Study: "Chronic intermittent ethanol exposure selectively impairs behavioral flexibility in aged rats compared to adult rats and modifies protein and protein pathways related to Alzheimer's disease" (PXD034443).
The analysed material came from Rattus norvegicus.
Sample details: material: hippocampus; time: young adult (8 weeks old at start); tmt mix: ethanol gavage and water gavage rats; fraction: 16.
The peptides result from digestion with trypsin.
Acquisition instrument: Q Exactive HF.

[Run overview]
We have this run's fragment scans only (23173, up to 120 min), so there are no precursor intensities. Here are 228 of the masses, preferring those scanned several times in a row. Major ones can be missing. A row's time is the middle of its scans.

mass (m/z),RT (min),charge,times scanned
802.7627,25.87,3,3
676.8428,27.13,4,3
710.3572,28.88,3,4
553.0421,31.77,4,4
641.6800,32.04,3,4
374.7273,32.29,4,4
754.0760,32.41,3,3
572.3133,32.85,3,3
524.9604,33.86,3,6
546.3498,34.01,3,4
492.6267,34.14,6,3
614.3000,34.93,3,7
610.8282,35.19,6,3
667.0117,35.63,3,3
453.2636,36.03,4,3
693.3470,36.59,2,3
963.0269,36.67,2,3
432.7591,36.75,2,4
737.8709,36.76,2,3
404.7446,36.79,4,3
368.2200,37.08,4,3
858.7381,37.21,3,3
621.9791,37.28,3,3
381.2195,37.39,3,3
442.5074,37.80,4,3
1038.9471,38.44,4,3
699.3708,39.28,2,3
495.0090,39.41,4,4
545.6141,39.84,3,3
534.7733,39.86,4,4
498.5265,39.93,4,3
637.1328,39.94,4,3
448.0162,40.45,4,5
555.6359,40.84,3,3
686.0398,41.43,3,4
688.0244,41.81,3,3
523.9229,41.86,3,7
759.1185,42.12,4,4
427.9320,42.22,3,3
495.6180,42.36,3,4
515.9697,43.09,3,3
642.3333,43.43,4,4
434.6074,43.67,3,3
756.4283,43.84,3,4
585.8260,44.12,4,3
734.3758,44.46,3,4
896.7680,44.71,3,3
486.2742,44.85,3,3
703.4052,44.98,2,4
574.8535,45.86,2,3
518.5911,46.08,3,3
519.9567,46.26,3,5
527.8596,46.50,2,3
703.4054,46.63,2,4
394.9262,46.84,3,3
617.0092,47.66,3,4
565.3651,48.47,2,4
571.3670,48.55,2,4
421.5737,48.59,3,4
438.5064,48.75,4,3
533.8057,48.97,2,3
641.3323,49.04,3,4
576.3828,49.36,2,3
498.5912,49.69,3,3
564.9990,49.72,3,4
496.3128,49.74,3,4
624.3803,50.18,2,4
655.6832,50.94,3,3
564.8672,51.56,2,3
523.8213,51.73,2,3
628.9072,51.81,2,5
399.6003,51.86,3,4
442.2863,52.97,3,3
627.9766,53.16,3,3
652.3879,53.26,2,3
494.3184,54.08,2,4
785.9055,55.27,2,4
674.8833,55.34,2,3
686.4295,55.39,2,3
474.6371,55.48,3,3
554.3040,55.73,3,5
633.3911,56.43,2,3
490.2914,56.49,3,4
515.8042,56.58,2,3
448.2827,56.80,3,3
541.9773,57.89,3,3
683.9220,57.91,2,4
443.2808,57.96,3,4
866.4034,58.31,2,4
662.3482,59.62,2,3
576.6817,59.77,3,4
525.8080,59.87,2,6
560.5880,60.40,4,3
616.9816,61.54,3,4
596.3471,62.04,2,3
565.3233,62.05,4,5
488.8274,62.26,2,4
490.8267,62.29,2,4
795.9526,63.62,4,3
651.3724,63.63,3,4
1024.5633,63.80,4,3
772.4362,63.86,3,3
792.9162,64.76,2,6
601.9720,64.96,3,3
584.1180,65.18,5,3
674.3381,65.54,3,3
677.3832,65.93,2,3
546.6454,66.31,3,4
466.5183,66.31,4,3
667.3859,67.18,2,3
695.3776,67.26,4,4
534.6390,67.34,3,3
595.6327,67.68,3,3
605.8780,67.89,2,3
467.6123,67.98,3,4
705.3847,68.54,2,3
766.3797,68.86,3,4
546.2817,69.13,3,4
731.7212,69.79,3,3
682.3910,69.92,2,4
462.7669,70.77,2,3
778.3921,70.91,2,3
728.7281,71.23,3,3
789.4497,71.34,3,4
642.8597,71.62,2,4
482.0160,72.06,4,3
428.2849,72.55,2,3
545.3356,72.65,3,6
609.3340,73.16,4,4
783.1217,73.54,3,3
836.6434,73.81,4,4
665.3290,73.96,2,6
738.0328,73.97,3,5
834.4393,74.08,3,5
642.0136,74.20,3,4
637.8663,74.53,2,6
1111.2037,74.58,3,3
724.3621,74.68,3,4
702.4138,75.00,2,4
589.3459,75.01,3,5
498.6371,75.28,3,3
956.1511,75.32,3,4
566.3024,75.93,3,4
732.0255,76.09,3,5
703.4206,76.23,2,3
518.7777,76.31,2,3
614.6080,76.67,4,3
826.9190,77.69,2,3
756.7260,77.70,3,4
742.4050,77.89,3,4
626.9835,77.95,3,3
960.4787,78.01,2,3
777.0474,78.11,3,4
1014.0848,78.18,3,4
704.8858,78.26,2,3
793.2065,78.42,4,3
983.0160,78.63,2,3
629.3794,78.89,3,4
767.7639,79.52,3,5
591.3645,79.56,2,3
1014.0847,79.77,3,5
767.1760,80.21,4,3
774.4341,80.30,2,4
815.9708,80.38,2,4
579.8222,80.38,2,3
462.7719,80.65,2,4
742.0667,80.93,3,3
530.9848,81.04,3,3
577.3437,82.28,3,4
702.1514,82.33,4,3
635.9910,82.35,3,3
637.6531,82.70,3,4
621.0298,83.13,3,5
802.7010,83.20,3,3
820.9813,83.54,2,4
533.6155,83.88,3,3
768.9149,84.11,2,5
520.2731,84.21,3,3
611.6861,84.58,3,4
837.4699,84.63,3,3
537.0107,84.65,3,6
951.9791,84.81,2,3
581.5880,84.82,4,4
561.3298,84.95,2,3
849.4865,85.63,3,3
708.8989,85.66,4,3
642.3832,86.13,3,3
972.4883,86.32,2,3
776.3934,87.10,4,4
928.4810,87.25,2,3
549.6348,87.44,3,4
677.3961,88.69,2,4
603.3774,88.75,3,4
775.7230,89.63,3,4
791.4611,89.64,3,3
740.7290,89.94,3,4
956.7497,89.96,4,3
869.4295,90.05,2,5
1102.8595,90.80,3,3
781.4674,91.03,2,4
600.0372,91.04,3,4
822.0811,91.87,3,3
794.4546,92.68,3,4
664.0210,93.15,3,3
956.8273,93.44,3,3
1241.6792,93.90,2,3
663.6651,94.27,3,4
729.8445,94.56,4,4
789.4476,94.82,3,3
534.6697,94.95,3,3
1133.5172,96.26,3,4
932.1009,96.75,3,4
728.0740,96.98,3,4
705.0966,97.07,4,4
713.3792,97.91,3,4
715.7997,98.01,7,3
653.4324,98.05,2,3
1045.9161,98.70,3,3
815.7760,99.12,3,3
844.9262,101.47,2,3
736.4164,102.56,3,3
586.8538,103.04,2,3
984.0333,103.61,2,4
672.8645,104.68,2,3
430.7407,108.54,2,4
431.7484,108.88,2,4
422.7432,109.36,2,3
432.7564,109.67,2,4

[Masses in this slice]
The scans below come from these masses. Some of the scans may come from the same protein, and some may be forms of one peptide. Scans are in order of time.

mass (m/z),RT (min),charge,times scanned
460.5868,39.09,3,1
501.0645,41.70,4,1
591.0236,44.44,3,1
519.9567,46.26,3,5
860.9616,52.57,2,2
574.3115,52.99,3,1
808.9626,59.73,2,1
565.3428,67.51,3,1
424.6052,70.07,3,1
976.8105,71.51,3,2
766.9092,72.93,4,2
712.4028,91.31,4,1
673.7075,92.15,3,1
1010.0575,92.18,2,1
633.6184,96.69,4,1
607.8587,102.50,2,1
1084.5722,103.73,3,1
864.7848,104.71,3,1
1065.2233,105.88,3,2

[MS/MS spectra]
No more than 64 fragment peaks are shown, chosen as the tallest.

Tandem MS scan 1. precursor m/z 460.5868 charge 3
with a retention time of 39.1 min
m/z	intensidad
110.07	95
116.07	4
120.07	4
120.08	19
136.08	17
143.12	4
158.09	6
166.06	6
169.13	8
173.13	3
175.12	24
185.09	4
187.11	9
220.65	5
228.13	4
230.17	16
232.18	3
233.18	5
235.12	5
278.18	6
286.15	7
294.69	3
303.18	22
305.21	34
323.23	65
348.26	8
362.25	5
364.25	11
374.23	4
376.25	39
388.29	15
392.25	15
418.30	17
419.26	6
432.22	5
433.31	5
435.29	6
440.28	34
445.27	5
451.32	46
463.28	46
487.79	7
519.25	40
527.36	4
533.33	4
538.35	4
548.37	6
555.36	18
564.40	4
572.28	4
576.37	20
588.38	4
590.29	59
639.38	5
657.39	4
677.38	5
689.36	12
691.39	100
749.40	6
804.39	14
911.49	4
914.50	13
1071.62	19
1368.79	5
Annotation: b_4 (691.39), y_5 (590.29), b_2 (463.28), y_4 (519.25), whole tag (305.21), y_1 (175.12), y_2 (303.18), b_3 (576.37), b_1 (392.25), y_7 (804.39), y_6 (689.36), a_1 (364.25), y_2-NH3 (286.15), a_3 (548.37), y_1-NH3 (158.09), a_2 (435.29), y_3 (432.22), b_2-H2O (445.27), y_5-H2O (572.28)
Assignment: (tmtpro)-SALDVASEQR (prob. 0.99)
Source protein: SET binding factor 1 (Sbf1, M0RAP5)

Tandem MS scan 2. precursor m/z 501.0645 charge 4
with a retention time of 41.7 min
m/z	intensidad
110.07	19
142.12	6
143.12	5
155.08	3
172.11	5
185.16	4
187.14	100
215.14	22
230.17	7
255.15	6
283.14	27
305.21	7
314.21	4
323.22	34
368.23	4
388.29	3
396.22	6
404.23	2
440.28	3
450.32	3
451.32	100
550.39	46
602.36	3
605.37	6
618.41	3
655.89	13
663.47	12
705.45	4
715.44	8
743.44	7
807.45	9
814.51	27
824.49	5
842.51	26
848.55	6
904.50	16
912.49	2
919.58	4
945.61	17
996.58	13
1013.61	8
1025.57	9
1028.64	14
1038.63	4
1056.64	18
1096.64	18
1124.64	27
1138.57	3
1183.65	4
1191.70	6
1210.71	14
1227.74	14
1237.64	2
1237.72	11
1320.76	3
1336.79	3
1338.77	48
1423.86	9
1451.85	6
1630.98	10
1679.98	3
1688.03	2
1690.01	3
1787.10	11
Annotation: y_1 (451.32), b_10 (1338.77), y_2 (550.39), internal-PGQ (283.14), imm(H) (110.07), b_7 (1056.64), y_6 (945.61), b_9 (1210.71), a_7 (1028.64), y_3 (663.47), a_11 (1423.86), whole tag (305.21), b_11 (1451.85), y_5 (848.55), internal-PGQI (396.22), b_7-H2O (1038.63), internal-VIT (314.21), b_6 (919.58), b_10-H2O (1320.76), b_3 (618.41)
Assignment: (tmtpro)-TIVITSHPGQIVK(tmtpro) (prob. 0.99)
Source protein: DnaJ homolog subfamily A member 1 (Dnaja1, P63036)

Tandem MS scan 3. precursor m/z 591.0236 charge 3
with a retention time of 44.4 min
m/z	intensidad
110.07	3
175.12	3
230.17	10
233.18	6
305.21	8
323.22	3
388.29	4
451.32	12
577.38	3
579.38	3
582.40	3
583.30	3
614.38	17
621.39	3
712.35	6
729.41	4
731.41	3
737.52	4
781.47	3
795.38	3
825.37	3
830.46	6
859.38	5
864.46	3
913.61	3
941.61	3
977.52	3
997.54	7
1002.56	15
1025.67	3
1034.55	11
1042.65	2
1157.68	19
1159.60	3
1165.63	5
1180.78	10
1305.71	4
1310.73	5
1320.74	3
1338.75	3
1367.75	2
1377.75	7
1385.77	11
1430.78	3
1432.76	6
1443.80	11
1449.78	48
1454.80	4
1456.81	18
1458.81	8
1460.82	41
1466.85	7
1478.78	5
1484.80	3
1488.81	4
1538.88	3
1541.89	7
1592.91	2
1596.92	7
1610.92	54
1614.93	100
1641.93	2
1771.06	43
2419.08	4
Annotation: precursor (1771.06), b_5 (1157.68), y_2 (614.38), y_1 (451.32), y_6 (1034.55), whole tag (305.21), y_4 (830.46), b_1 (737.52), y_3 (729.41), a_3 (913.61), y_5 (977.52), b_3 (941.61), b_6 (1320.74), b_4 (1042.65)
Assignment: (tmtpro)-K(tmtpro)GFTDYK(tmtpro) (prob. 0.90)
Source protein: Beta-hexosaminidase subunit alpha (Hexa, Q641X3)

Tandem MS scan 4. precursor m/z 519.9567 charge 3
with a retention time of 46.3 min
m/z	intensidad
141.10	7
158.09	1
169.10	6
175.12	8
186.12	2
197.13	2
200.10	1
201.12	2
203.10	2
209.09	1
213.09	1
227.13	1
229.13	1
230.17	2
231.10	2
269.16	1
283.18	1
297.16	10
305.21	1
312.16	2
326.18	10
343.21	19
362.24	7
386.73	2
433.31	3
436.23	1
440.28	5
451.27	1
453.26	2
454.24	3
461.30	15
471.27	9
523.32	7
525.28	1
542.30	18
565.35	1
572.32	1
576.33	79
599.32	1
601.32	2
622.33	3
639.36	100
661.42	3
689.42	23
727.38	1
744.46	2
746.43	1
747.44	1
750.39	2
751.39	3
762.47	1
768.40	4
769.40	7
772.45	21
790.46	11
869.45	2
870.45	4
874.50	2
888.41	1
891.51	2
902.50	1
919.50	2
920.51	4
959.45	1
Annotation: y_6 (639.36), b_3 (576.33), b_4 (689.42), b_5-H2O (772.45), y_3 (343.21), y_5 (542.30), b_2 (461.30), b_5 (790.46), y_3-NH3 (326.18), internal-PAQ (297.16), y_4 (471.27), y_1 (175.12), b_1 (362.24), internal-PA-CO (141.10), internal-PA (169.10), y_7 (768.40), y_4-NH3 (454.24), a_2 (433.31), a_4 (661.42), y_6-NH3 (622.33), y_8 (869.45), b_6 (919.50), internal-TE-CO (203.10), a_6 (891.51), y_7-H2O (750.39), internal-TE (231.10), y_4-H2O (453.26), internal-TE-H2O (213.09), y_5-NH3 (525.28), internal-AQ (200.10), whole tag (305.21), y_2-NH3 (229.13), a_5 (762.47), y_1-NH3 (158.09)
Assignment: (tmtpro)-GVDLTEPAQPAR (prob. 0.99)
Source protein: Ras-related protein Rab-5A (Rab5a, M0RC99)

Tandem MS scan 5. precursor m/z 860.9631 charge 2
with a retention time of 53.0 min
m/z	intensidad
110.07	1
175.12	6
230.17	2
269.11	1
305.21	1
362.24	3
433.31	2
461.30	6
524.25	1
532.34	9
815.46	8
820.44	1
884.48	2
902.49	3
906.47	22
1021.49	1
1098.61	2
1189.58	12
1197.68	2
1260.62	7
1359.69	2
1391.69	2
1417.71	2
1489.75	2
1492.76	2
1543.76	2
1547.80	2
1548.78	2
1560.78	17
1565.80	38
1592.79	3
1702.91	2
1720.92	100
Annotation: precursor (1720.92), y_8 (906.47), y_11 (1189.58), b_3 (532.34), b_6 (815.46), y_12 (1260.62), b_2 (461.30), y_1 (175.12), b_7 (902.49), b_1 (362.24), b_9 (1098.61), a_2 (433.31), b_10 (1197.68), y_13 (1359.69), b_7-H2O (884.48), whole tag (305.21), y_9 (1021.49), y_4 (524.25)
Assignment: (tmtpro)-GVAPADSPVVYADR (prob. 0.99)
Source protein: LIM and cysteine-rich domains protein 1 (Lmcd1, Q6AYF2)

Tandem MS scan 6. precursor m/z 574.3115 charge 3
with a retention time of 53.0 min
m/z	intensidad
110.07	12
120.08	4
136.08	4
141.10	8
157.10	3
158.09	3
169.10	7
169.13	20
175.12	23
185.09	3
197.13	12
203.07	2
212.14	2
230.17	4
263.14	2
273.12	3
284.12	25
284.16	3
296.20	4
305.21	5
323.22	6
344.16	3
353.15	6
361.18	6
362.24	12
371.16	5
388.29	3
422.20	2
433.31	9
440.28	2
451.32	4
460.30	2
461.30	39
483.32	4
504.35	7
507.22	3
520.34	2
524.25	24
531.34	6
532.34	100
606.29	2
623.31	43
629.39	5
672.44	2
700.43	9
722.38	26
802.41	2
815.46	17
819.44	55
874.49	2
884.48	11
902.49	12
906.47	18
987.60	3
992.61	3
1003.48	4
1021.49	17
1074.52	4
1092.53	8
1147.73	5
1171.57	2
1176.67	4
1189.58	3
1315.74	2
Same neutral mass as scan 5, in a different charge state and at about the same time. The peaks in common include that scan's b_3, b_6, b_7, y_1, y_4, y_8, y_9 and y_11.
Annotation: b_3 (532.34), y_7 (819.44), y_5 (623.31), b_2 (461.30), y_6 (722.38), internal-PAD (284.12), y_4 (524.25), y_1 (175.12), internal-PV-CO (169.13), y_8 (906.47), b_6 (815.46), y_9 (1021.49), internal-PV (197.13), b_1 (362.24), b_7 (902.49), b_7-H2O (884.48), b_5 (700.43), a_2 (433.31), y_10 (1092.53), internal-AP-CO (141.10), a_3 (504.35), internal-AP (169.10), y_3 (361.18), whole tag (305.21), internal-PADS (371.16), b_4 (629.39), y_9-H2O (1003.48), imm(Y) (136.08), internal-PVV (296.20), y_10-H2O (1074.52), y_2-NH3 (273.12), y_4-NH3 (507.22), y_3-NH3 (344.16), internal-SP-CO (157.10), internal-SPV (284.16), y_11 (1189.58), y_1-NH3 (158.09), internal-SP (185.09), a_5 (672.44), a_7 (874.49), y_7-NH3 (802.41), internal-DS (203.07), internal-VY (263.14), y_11-H2O (1171.57), y_5-NH3 (606.29)
Assignment: (tmtpro)-GVAPADSPVVYADR (prob. 0.99)
Source protein: LIM and cysteine-rich domains protein 1 (Lmcd1, Q6AYF2)

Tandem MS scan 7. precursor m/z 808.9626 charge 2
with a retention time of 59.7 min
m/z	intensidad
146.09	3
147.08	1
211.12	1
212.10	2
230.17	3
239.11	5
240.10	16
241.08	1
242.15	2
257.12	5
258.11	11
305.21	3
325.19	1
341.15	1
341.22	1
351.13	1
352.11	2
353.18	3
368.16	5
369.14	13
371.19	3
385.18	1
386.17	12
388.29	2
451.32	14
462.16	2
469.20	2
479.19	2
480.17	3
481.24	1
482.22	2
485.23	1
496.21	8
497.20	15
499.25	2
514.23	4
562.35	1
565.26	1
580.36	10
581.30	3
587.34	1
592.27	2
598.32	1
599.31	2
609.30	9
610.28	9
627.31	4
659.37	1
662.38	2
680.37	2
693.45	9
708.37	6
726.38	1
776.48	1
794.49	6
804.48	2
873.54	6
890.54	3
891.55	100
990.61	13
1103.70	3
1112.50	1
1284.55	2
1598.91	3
Annotation: y_5 (891.55), b_2-NH3 (240.10), b_4-NH3 (497.20), y_1 (451.32), b_3-NH3 (369.14), y_6 (990.61), b_3 (386.17), internal-QE (258.11), y_2 (580.36), b_5-H2O (609.30), y_3 (693.45), b_5-NH3 (610.28), b_4-H2O (496.21), y_4 (794.49), y_5-H2O (873.54), b_6-H2O (708.37), b_3-H2O (368.16), b_2 (257.12), b_2-H2O (239.11), b_5 (627.31), b_4 (514.23), internal-EQL-H2O (353.18), y_7 (1103.70), internal-EQL (371.19), whole tag (305.21), internal-QEQL (499.25), internal-QL (242.15), a_5 (599.31), b_6 (726.38), internal-QLV (341.22), y_2-H2O (562.35), y_4-H2O (776.48)
Assignment: QQEQLVPTLEK(tmtpro) (prob. 0.99)
Source protein: Fatty acid synthase (Fasn, P12785)

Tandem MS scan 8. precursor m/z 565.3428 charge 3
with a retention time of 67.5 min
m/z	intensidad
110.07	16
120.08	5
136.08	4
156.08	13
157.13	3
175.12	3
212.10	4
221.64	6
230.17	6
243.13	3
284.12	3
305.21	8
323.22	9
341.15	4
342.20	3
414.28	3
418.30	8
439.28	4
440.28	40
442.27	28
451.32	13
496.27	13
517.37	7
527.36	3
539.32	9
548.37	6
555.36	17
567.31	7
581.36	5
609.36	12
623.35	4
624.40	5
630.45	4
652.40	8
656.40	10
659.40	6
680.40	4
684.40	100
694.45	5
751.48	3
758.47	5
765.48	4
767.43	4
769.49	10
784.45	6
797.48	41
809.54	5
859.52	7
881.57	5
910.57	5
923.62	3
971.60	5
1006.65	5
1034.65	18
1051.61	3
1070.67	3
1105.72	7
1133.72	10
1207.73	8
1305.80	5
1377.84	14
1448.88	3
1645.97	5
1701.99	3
Annotation: b_5 (442.27), b_6 (555.36), y_1 (451.32), whole tag (305.21), y_4 (765.48)
Assignment: LGLGTLSSSLSRAK(tmtpro) (prob. 0.40) or another sequence or form (prob. 0.60)
Source protein: SET binding factor 1 (Sbf1, M0RAP5), if the peptide is right

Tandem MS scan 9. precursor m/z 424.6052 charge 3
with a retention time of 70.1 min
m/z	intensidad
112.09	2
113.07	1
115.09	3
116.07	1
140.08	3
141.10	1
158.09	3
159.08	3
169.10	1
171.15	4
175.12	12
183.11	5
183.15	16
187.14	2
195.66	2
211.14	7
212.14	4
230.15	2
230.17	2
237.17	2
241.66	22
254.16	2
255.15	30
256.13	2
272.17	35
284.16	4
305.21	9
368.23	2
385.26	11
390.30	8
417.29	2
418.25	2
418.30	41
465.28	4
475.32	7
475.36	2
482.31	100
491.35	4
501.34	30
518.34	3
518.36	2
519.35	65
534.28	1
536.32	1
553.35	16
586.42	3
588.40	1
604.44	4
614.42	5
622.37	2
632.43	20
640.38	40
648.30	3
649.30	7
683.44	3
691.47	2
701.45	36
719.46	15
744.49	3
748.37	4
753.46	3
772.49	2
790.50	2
Annotation: y_4 (482.31), b_2 (519.35), b_1 (418.30), y_6 (640.38), b_4-H2O (701.45), y_2 (272.17), y_2-NH3 (255.15), b_2-H2O (501.34), y_4^2+ (241.66), b_3 (632.43), internal-PL-CO (183.15), y_5 (553.35), b_4 (719.46), y_1 (175.12), y_3 (385.26), whole tag (305.21), a_1 (390.30), internal-PL (211.14), b_3-H2O (614.42), a_3 (604.44), a_2 (491.35), y_4-NH3 (465.28), y_7 (753.46), y_1-NH3 (158.09), internal-SA (159.08), b_5 (790.50), internal-SAP (256.13), b_5-H2O (772.49), a_4 (691.47), y_3-NH3 (368.23), imm(R-NH3) (112.09), y_6-H2O (622.37), y_2-H2O (254.16), internal-AP-CO (141.10), internal-AP (169.10), y_5-NH3 (536.32)
Assignment: (tmtpro)-LTLSAPLPR (prob. 0.90)

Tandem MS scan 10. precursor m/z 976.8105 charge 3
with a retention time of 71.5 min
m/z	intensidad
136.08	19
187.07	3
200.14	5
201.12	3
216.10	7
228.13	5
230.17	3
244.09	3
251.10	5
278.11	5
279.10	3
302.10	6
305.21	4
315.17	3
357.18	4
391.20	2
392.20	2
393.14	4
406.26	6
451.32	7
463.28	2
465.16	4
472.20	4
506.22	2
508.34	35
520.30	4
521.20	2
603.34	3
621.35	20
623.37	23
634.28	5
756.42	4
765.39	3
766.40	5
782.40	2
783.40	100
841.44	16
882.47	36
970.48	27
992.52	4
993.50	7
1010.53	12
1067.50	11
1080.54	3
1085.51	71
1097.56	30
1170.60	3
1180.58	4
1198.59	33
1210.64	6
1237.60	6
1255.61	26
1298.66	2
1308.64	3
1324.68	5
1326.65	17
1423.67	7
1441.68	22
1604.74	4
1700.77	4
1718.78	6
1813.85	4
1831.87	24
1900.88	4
Annotation: y_4 (783.40), b_8 (1085.51), y_5 (882.47), y_2 (508.34), b_9 (1198.59), y_7 (1097.56), b_7 (970.48), b_10 (1255.61), b_15 (1831.87), y_3 (623.37), b_12 (1441.68), b_4 (621.35), imm(Y) (136.08), b_11 (1326.65), b_6 (841.44), y_6 (1010.53), b_8-H2O (1067.50), y_1 (451.32), b_12-H2O (1423.67), internal-SQ (216.10), y_6-NH3 (993.50), y_8 (1210.64), b_1 (406.26), internal-GED (302.10), b_14 (1718.78), b_10-H2O (1237.60), internal-YN (278.11), internal-NL (228.13), internal-NL-CO (200.14), y_9 (1324.68), b_5-H2O (766.40), internal-DY-CO (251.10), b_3 (520.30), b_13 (1604.74), internal-DLGA (357.18), internal-DYN (393.14), b_14-H2O (1700.77), y_6-H2O (992.52), b_15-H2O (1813.85), b_16-H2O (1900.88), b_9-H2O (1180.58), internal-YGED (465.16), whole tag (305.21), b_4-H2O (603.34), a_9 (1170.60), internal-GE (187.07), internal-GAD (244.09), internal-NLS (315.17), b_11-H2O (1308.64), y_4-H2O (765.39), internal-DY (279.10), internal-LS (201.12), y_7-NH3 (1080.54), y_4^2+ (392.20), internal-DYNL (506.22), a_11 (1298.66), b_2 (463.28), internal-YNL (391.20)
Assignment: (tmtpro)-TGGTYGEDLGADYNLSQVC(cam)DGK(tmtpro) (prob. 0.99)
Source protein: Fatty acid synthase (Fasn, P12785)

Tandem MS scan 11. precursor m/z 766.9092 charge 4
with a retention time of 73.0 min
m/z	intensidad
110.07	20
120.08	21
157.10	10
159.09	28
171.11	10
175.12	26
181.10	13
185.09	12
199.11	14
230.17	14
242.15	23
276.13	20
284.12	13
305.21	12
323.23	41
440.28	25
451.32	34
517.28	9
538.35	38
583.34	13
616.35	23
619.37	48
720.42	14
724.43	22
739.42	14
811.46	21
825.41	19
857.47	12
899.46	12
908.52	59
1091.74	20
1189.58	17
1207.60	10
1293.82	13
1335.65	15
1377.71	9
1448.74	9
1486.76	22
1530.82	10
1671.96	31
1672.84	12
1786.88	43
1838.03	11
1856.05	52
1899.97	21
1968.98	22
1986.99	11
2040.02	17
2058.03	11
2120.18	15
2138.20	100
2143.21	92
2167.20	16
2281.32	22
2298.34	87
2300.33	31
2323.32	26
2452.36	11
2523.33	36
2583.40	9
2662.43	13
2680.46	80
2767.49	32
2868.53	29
Annotation: y_5 (908.52), b_13 (1786.88), y_2 (538.35), y_1 (451.32), imm(W) (159.09), b_11 (1486.76), b_15-H2O (1968.98), y_3 (724.43), b_14 (1899.97), imm(F) (120.08), y_4 (811.46), imm(H) (110.07), b_16-H2O (2040.02), b_12 (1672.84), whole tag (305.21), b_15 (1986.99), b_16 (2058.03)
Assignment: (tmtpro)-TGPFAEHSNQLWNISAVPSWSK(tmtpro) (prob. 0.99)
Source protein: Serine/threonine-protein phosphatase 2A activator (Ptpa, A0ABK0L0P6)

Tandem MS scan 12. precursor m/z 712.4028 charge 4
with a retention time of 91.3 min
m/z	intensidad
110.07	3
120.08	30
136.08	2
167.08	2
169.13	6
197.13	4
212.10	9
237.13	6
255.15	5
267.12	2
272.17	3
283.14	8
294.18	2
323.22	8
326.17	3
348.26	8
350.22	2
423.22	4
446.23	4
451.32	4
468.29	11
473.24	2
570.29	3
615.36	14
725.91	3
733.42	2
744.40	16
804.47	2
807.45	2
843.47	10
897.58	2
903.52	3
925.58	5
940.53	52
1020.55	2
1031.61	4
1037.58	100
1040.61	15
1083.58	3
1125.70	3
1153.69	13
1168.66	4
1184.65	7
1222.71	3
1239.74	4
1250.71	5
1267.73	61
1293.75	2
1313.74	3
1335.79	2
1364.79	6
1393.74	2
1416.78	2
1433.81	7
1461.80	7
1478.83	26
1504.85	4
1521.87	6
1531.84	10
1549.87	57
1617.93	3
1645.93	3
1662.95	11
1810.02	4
Annotation: y_9 (1037.58), b_9 (1267.73), b_12 (1549.87), y_8 (940.53), imm(F) (120.08), b_11 (1478.83), y_6 (744.40), b_7 (1040.61), y_5 (615.36), b_8 (1153.69), b_13 (1662.95), y_4 (468.29), y_7 (843.47), internal-NP (212.10), internal-PNA (283.14), y_10 (1184.65), b_11-NH3 (1461.80), a_12 (1521.87), internal-PV-CO (169.13), b_10 (1364.79), b_6 (925.58), b_9-NH3 (1250.71), y_2-NH3 (255.15), internal-PV (197.13), a_9 (1239.74), b_14 (1810.02), internal-PPVE (423.22), y_2 (272.17), internal-PVE (326.17), internal-PPVEF (570.29), imm(H) (110.07), a_8 (1125.70), b_13-NH3 (1645.93), y_9-NH3 (1020.55), internal-PVEF (473.24), internal-PPV (294.18), a_6 (897.58)
Assignment: (tmtpro)-VHLTGIDINPNALFPPVEFPVPR (prob. 0.99)
Source protein: Fatty acid synthase (Fasn, P12785)

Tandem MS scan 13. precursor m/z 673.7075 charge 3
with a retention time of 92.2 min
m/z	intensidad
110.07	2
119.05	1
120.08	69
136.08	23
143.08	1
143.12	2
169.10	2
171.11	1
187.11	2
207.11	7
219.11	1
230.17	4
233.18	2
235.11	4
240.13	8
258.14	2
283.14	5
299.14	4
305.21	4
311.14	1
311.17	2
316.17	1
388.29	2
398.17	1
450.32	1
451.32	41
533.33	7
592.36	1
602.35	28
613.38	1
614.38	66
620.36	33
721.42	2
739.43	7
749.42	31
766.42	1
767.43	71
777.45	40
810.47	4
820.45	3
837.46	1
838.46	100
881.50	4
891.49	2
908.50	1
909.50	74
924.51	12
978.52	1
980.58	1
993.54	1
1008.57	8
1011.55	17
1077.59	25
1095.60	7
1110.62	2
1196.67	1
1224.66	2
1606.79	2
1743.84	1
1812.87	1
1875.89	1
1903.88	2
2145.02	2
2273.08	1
Annotation: b_5 (838.46), b_6 (909.50), b_4 (767.43), imm(F) (120.08), y_2 (614.38), y_1 (451.32), y_3 (777.45), b_3 (620.36), b_4-H2O (749.42), b_3-H2O (602.35), b_8-H2O (1077.59), imm(Y) (136.08), y_5 (1011.55), y_4 (924.51), b_7 (1008.57), internal-AVS-H2O (240.13), b_8 (1095.60), a_4 (739.43), internal-SF-CO (207.11), b_2 (533.33), internal-FY-CO (283.14), a_6 (881.50), a_5 (810.47), internal-SF (235.11), whole tag (305.21), b_5-H2O (820.45), internal-VS (187.11), internal-VS-H2O (169.10), internal-AV-CO (143.12), internal-AVS (258.14), b_6-H2O (891.49), b_9-H2O (1224.66), y_6 (1110.62), internal-FY (311.14), internal-AV (171.11), internal-AA (143.08), internal-SFY (398.17), internal-FA (219.11), y_5-H2O (993.54), a_7 (980.58), a_3 (592.36)
Assignment: (tmtpro)-DLSFAAVSFYYK(tmtpro) (prob. 0.99)
Source protein: Fatty acid synthase (Fasn, P12785)

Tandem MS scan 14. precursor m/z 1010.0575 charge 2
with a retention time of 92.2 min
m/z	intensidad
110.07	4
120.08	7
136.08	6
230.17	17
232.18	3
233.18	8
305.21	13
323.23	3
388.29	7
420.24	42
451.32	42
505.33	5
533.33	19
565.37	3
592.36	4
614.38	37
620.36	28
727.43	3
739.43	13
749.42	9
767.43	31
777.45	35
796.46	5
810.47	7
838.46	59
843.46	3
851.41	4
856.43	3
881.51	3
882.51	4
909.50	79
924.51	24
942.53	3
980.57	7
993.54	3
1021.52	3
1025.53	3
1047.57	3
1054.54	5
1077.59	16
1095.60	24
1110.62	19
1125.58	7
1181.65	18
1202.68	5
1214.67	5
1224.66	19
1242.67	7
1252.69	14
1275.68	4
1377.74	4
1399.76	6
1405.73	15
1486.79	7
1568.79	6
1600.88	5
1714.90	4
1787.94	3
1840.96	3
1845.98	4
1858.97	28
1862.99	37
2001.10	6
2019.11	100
Same neutral mass as scan 13, in a different charge state and at about the same time. The peaks in common include scan 13's b_5, b_6, b_8, y_1, y_2, y_3, y_4 and y_6.
Annotation: precursor (2019.11), b_6 (909.50), b_5 (838.46), b_1 (420.24), y_1 (451.32), y_2 (614.38), y_3 (777.45), b_4 (767.43), b_3 (620.36), y_4 (924.51), b_8 (1095.60), b_2 (533.33), y_6 (1110.62), b_9-H2O (1224.66), y_7 (1181.65), b_8-H2O (1077.59), b_10 (1405.73), y_8 (1252.69), whole tag (305.21), a_4 (739.43), b_4-H2O (749.42), b_9 (1242.67), y_10 (1486.79), imm(F) (120.08), a_5 (810.47), y_9 (1399.76), imm(Y) (136.08), b_11 (1568.79), a_9 (1214.67), a_2 (505.33), a_10 (1377.74), a_3 (592.36), a_6 (881.51), y_5-H2O (993.54)
Assignment: (tmtpro)-DLSFAAVSFYYK(tmtpro) (prob. 0.99)
Source protein: Fatty acid synthase (Fasn, P12785)

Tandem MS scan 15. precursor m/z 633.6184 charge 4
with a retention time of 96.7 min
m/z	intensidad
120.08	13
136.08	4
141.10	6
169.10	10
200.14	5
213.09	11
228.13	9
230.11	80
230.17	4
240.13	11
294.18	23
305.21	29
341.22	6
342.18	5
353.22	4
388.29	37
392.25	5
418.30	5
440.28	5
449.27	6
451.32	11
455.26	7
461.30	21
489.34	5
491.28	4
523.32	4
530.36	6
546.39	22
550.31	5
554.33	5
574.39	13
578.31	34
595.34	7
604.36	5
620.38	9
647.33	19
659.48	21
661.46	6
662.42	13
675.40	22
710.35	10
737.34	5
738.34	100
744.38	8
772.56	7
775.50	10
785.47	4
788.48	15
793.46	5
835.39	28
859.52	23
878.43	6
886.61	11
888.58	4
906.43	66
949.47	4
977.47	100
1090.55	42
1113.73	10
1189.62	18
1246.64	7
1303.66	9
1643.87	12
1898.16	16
Annotation: b_7 (977.47), b_4 (738.34), y_2 (230.11), b_6 (906.43), b_8 (1090.55), b_3 (578.31), whole tag (305.21), b_5 (835.39), internal-LK(tmtpro) (546.39), internal-LLK(tmtpro) (659.48), b_9 (1189.62), y_3 (662.42), b_14 (1643.87), y_2-NH3 (213.09), internal-PAA (240.13), y_4 (775.50), a_4 (710.35), internal-PA (169.10), internal-IN (228.13), b_11 (1303.66), internal-LLLK(tmtpro) (772.56), b_10 (1246.64), a_6 (878.43), internal-INL (341.22), internal-PA-CO (141.10), b_2 (449.27), internal-K(tmtpro)P (530.36), internal-IN-CO (200.14), internal-GGIN (342.18), a_3 (550.31), b_1 (392.25), y_5 (888.58), a_7 (949.47), internal-PAAI (353.22)
Assignment: (tmtpro)-SGEC(cam)PAAIVGGINLLLK(tmtpro)PN (prob. 0.99)
Source protein: Fatty acid synthase (Fasn, P12785)

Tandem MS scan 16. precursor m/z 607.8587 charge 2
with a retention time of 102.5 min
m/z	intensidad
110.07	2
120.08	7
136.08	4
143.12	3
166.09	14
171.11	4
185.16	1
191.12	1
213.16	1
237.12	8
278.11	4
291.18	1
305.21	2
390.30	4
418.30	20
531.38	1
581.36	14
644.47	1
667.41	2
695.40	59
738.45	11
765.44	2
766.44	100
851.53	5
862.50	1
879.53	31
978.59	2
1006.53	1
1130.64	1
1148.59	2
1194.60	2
Annotation: b_4 (766.44), b_3 (695.40), b_5 (879.53), b_1 (418.30), b_2 (581.36), y_1 (166.09), a_4 (738.45), y_2 (237.12), imm(F) (120.08), a_5 (851.53), internal-YN (278.11), imm(Y) (136.08), a_1 (390.30), internal-VA (171.11), internal-VA-CO (143.12), whole tag (305.21), a_3 (667.41), b_6 (978.59), b_5-NH3 (862.50), internal-LV-CO (185.16), internal-LV (213.16)
Assignment: (tmtpro)-IYNALVAF (prob. 0.99)
Source protein: Threonine--tRNA ligase, mitochondrial (Tars2, Q68FW7)

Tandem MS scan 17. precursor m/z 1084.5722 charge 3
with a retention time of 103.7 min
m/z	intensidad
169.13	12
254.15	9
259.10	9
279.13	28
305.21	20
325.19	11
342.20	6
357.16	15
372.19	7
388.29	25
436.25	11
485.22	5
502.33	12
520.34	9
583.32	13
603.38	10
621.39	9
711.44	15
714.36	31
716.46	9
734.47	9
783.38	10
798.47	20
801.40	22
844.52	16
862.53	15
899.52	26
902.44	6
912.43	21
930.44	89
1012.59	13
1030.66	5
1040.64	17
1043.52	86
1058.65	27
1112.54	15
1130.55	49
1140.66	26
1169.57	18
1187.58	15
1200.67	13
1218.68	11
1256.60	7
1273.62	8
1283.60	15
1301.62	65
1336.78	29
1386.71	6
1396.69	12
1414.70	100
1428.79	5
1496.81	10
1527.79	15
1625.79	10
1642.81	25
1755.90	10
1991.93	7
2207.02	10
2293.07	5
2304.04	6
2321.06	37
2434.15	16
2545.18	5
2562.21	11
Annotation: b_10 (1414.70), b_5 (930.44), b_6 (1043.52), b_9 (1301.62), b_7 (1130.55), b_3 (714.36), y_10 (1336.78), y_2 (279.13), y_8 (1140.66), y_5 (899.52), b_12 (1642.81), b_4 (801.40), b_5-H2O (912.43), whole tag (305.21), y_4 (798.47), b_8-H2O (1169.57), internal-C(cam)PV (357.16), b_11 (1527.79), b_9-H2O (1283.60), y_3 (711.44), b_8 (1187.58), b_7-H2O (1112.54), y_6 (1012.59), b_2 (583.32), internal-SK(tmtpro)-H2O (502.33), b_10-H2O (1396.69), internal-PVGA (325.19), b_1 (436.25), internal-TSK(tmtpro)-H2O (603.38), b_4-H2O (783.38), b_13 (1755.90), b_12-NH3 (1625.79), y_11 (1496.81), internal-SK(tmtpro) (520.34), internal-SGN (259.10), internal-TSK(tmtpro) (621.39), internal-PVG (254.15), internal-LTSK(tmtpro) (734.47), a_9 (1273.62), internal-LSGN (372.19), a_5 (902.44), internal-IID (342.20), a_10 (1386.71)
Assignment: (tmtpro)-MFMSELSGNIIDIC(cam)PVGALTSK(tmtpro)PY (prob. 0.99)
Source protein: NADH-ubiquinone oxidoreductase 75 kDa subunit, mitochondrial (Ndufs1, Q66HF1)

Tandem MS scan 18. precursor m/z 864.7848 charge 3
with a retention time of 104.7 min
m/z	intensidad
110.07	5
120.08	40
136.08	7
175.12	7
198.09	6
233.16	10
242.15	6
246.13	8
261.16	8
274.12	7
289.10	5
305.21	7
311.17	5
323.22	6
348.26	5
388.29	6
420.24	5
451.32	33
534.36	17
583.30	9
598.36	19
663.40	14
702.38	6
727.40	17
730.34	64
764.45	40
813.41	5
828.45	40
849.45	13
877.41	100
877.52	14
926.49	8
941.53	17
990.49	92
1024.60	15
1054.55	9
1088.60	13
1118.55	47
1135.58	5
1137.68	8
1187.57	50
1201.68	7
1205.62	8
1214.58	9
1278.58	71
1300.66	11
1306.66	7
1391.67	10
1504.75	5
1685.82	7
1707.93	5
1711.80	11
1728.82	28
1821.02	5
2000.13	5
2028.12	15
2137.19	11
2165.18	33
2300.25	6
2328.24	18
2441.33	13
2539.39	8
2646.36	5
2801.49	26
Annotation: b_4 (877.41), b_5 (990.49), b_7 (1278.58), b_3 (730.34), b_6 (1118.55), y_4-CH4SO (764.45), imm(F) (120.08), y_4 (828.45), y_1 (451.32), y_2 (598.36), y_3 (727.40), y_5 (941.53), y_2-CH4SO (534.36), y_6-CH4SO (1024.60), y_3-CH4SO (663.40), y_6 (1088.60), b_8 (1391.67), internal-FL-CO (233.16), b_2 (583.30), b_6-CH4SO (1054.55), b_7-CH4SO (1214.58), internal-FL (261.16), internal-C(cam)I-CO (246.13), b_5-CH4SO (926.49), y_7-CH4SO (1137.68), imm(Y) (136.08), internal-C(cam)I (274.12), y_7 (1201.68), whole tag (305.21), internal-LQ (242.15), internal-QC(cam) (289.10), b_9 (1504.75), b_4-CH4SO (813.41), b_1 (420.24)
Assignment: (tmtpro)-DYM(ox)FLQC(cam)ILFITEM(ox)K(tmtpro) (prob. 0.99)
Source protein: Serine/threonine-protein phosphatase 2A activator (Ptpa, A0ABK0L0P6)

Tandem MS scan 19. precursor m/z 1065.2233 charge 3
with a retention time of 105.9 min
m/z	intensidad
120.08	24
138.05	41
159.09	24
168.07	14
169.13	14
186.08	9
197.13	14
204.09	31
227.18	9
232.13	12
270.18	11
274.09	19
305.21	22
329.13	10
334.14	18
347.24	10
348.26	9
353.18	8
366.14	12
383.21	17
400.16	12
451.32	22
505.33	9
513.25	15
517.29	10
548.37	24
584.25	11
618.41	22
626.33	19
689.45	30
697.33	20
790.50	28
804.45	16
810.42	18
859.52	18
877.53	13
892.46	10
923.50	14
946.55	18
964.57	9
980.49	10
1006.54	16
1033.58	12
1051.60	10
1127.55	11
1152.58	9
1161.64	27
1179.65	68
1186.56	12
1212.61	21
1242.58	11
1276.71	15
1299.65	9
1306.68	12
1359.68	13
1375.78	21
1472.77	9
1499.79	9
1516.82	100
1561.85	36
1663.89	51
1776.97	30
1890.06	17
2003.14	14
Annotation: b_9 (1179.65), b_12 (1561.85), b_4 (689.45), b_5 (790.50), b_9-H2O (1161.64), imm(W) (159.09), b_3 (618.41), whole tag (305.21), b_11 (1375.78), b_7-H2O (946.55), b_6-H2O (859.52), internal-PVW (383.21), b_10 (1276.71), b_6 (877.53), b_8-H2O (1033.58), y_2 (232.13), internal-VGL (270.18), b_8 (1051.60), b_2 (505.33), b_7 (964.57)
Assignment: (tmtpro)-SILATSSSQPVWLTAMNC(cam)PTSGVVGLVN (prob. 0.90)
Source protein: Fatty acid synthase (Fasn, P12785)

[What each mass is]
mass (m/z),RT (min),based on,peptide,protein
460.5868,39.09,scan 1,(tmtpro)-SALDVASEQR,Sbf1
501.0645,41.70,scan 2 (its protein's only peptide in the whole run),(tmtpro)-TIVITSHPGQIVK(tmtpro),Dnaja1 (rests on one peptide)
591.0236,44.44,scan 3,(tmtpro)-K(tmtpro)GFTDYK(tmtpro),Hexa
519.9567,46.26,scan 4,(tmtpro)-GVDLTEPAQPAR,Rab5a
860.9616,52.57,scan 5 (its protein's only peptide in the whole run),(tmtpro)-GVAPADSPVVYADR,Lmcd1 (rests on one peptide)
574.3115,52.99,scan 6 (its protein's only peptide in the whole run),(tmtpro)-GVAPADSPVVYADR,Lmcd1 (rests on one peptide)
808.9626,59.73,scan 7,QQEQLVPTLEK(tmtpro),Fasn
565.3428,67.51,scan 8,LGLGTLSSSLSRAK(tmtpro) (only a guess),"Sbf1, if the peptide is right"
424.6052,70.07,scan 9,(tmtpro)-LTLSAPLPR,-
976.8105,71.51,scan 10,(tmtpro)-TGGTYGEDLGADYNLSQVC(cam)DGK(tmtpro),Fasn
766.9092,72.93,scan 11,(tmtpro)-TGPFAEHSNQLWNISAVPSWSK(tmtpro),Ptpa
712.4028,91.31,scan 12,(tmtpro)-VHLTGIDINPNALFPPVEFPVPR,Fasn
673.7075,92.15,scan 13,(tmtpro)-DLSFAAVSFYYK(tmtpro),Fasn
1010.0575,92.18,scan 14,(tmtpro)-DLSFAAVSFYYK(tmtpro),Fasn
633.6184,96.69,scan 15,(tmtpro)-SGEC(cam)PAAIVGGINLLLK(tmtpro)PN,Fasn
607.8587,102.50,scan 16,(tmtpro)-IYNALVAF,Tars2
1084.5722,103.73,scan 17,(tmtpro)-MFMSELSGNIIDIC(cam)PVGALTSK(tmtpro)PY,Ndufs1
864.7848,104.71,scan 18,(tmtpro)-DYM(ox)FLQC(cam)ILFITEM(ox)K(tmtpro),Ptpa
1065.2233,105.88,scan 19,(tmtpro)-SILATSSSQPVWLTAMNC(cam)PTSGVVGLVN,Fasn

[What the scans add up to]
- Scans 7, 10, 12, 13, 14, 15 and 19: 6 peptides of Fatty acid synthase (Fasn, P12785). These scans cover residues 177-195, 803-825, 1107-1117, 1424-1451, 2409-2420 and 2444-2465 of its 2505 residues.
- Scans 11 and 18: 2 peptides of Serine/threonine-protein phosphatase 2A activator (Ptpa, A0ABK0L0P6). These scans cover residues 250-286 of its 354 residues.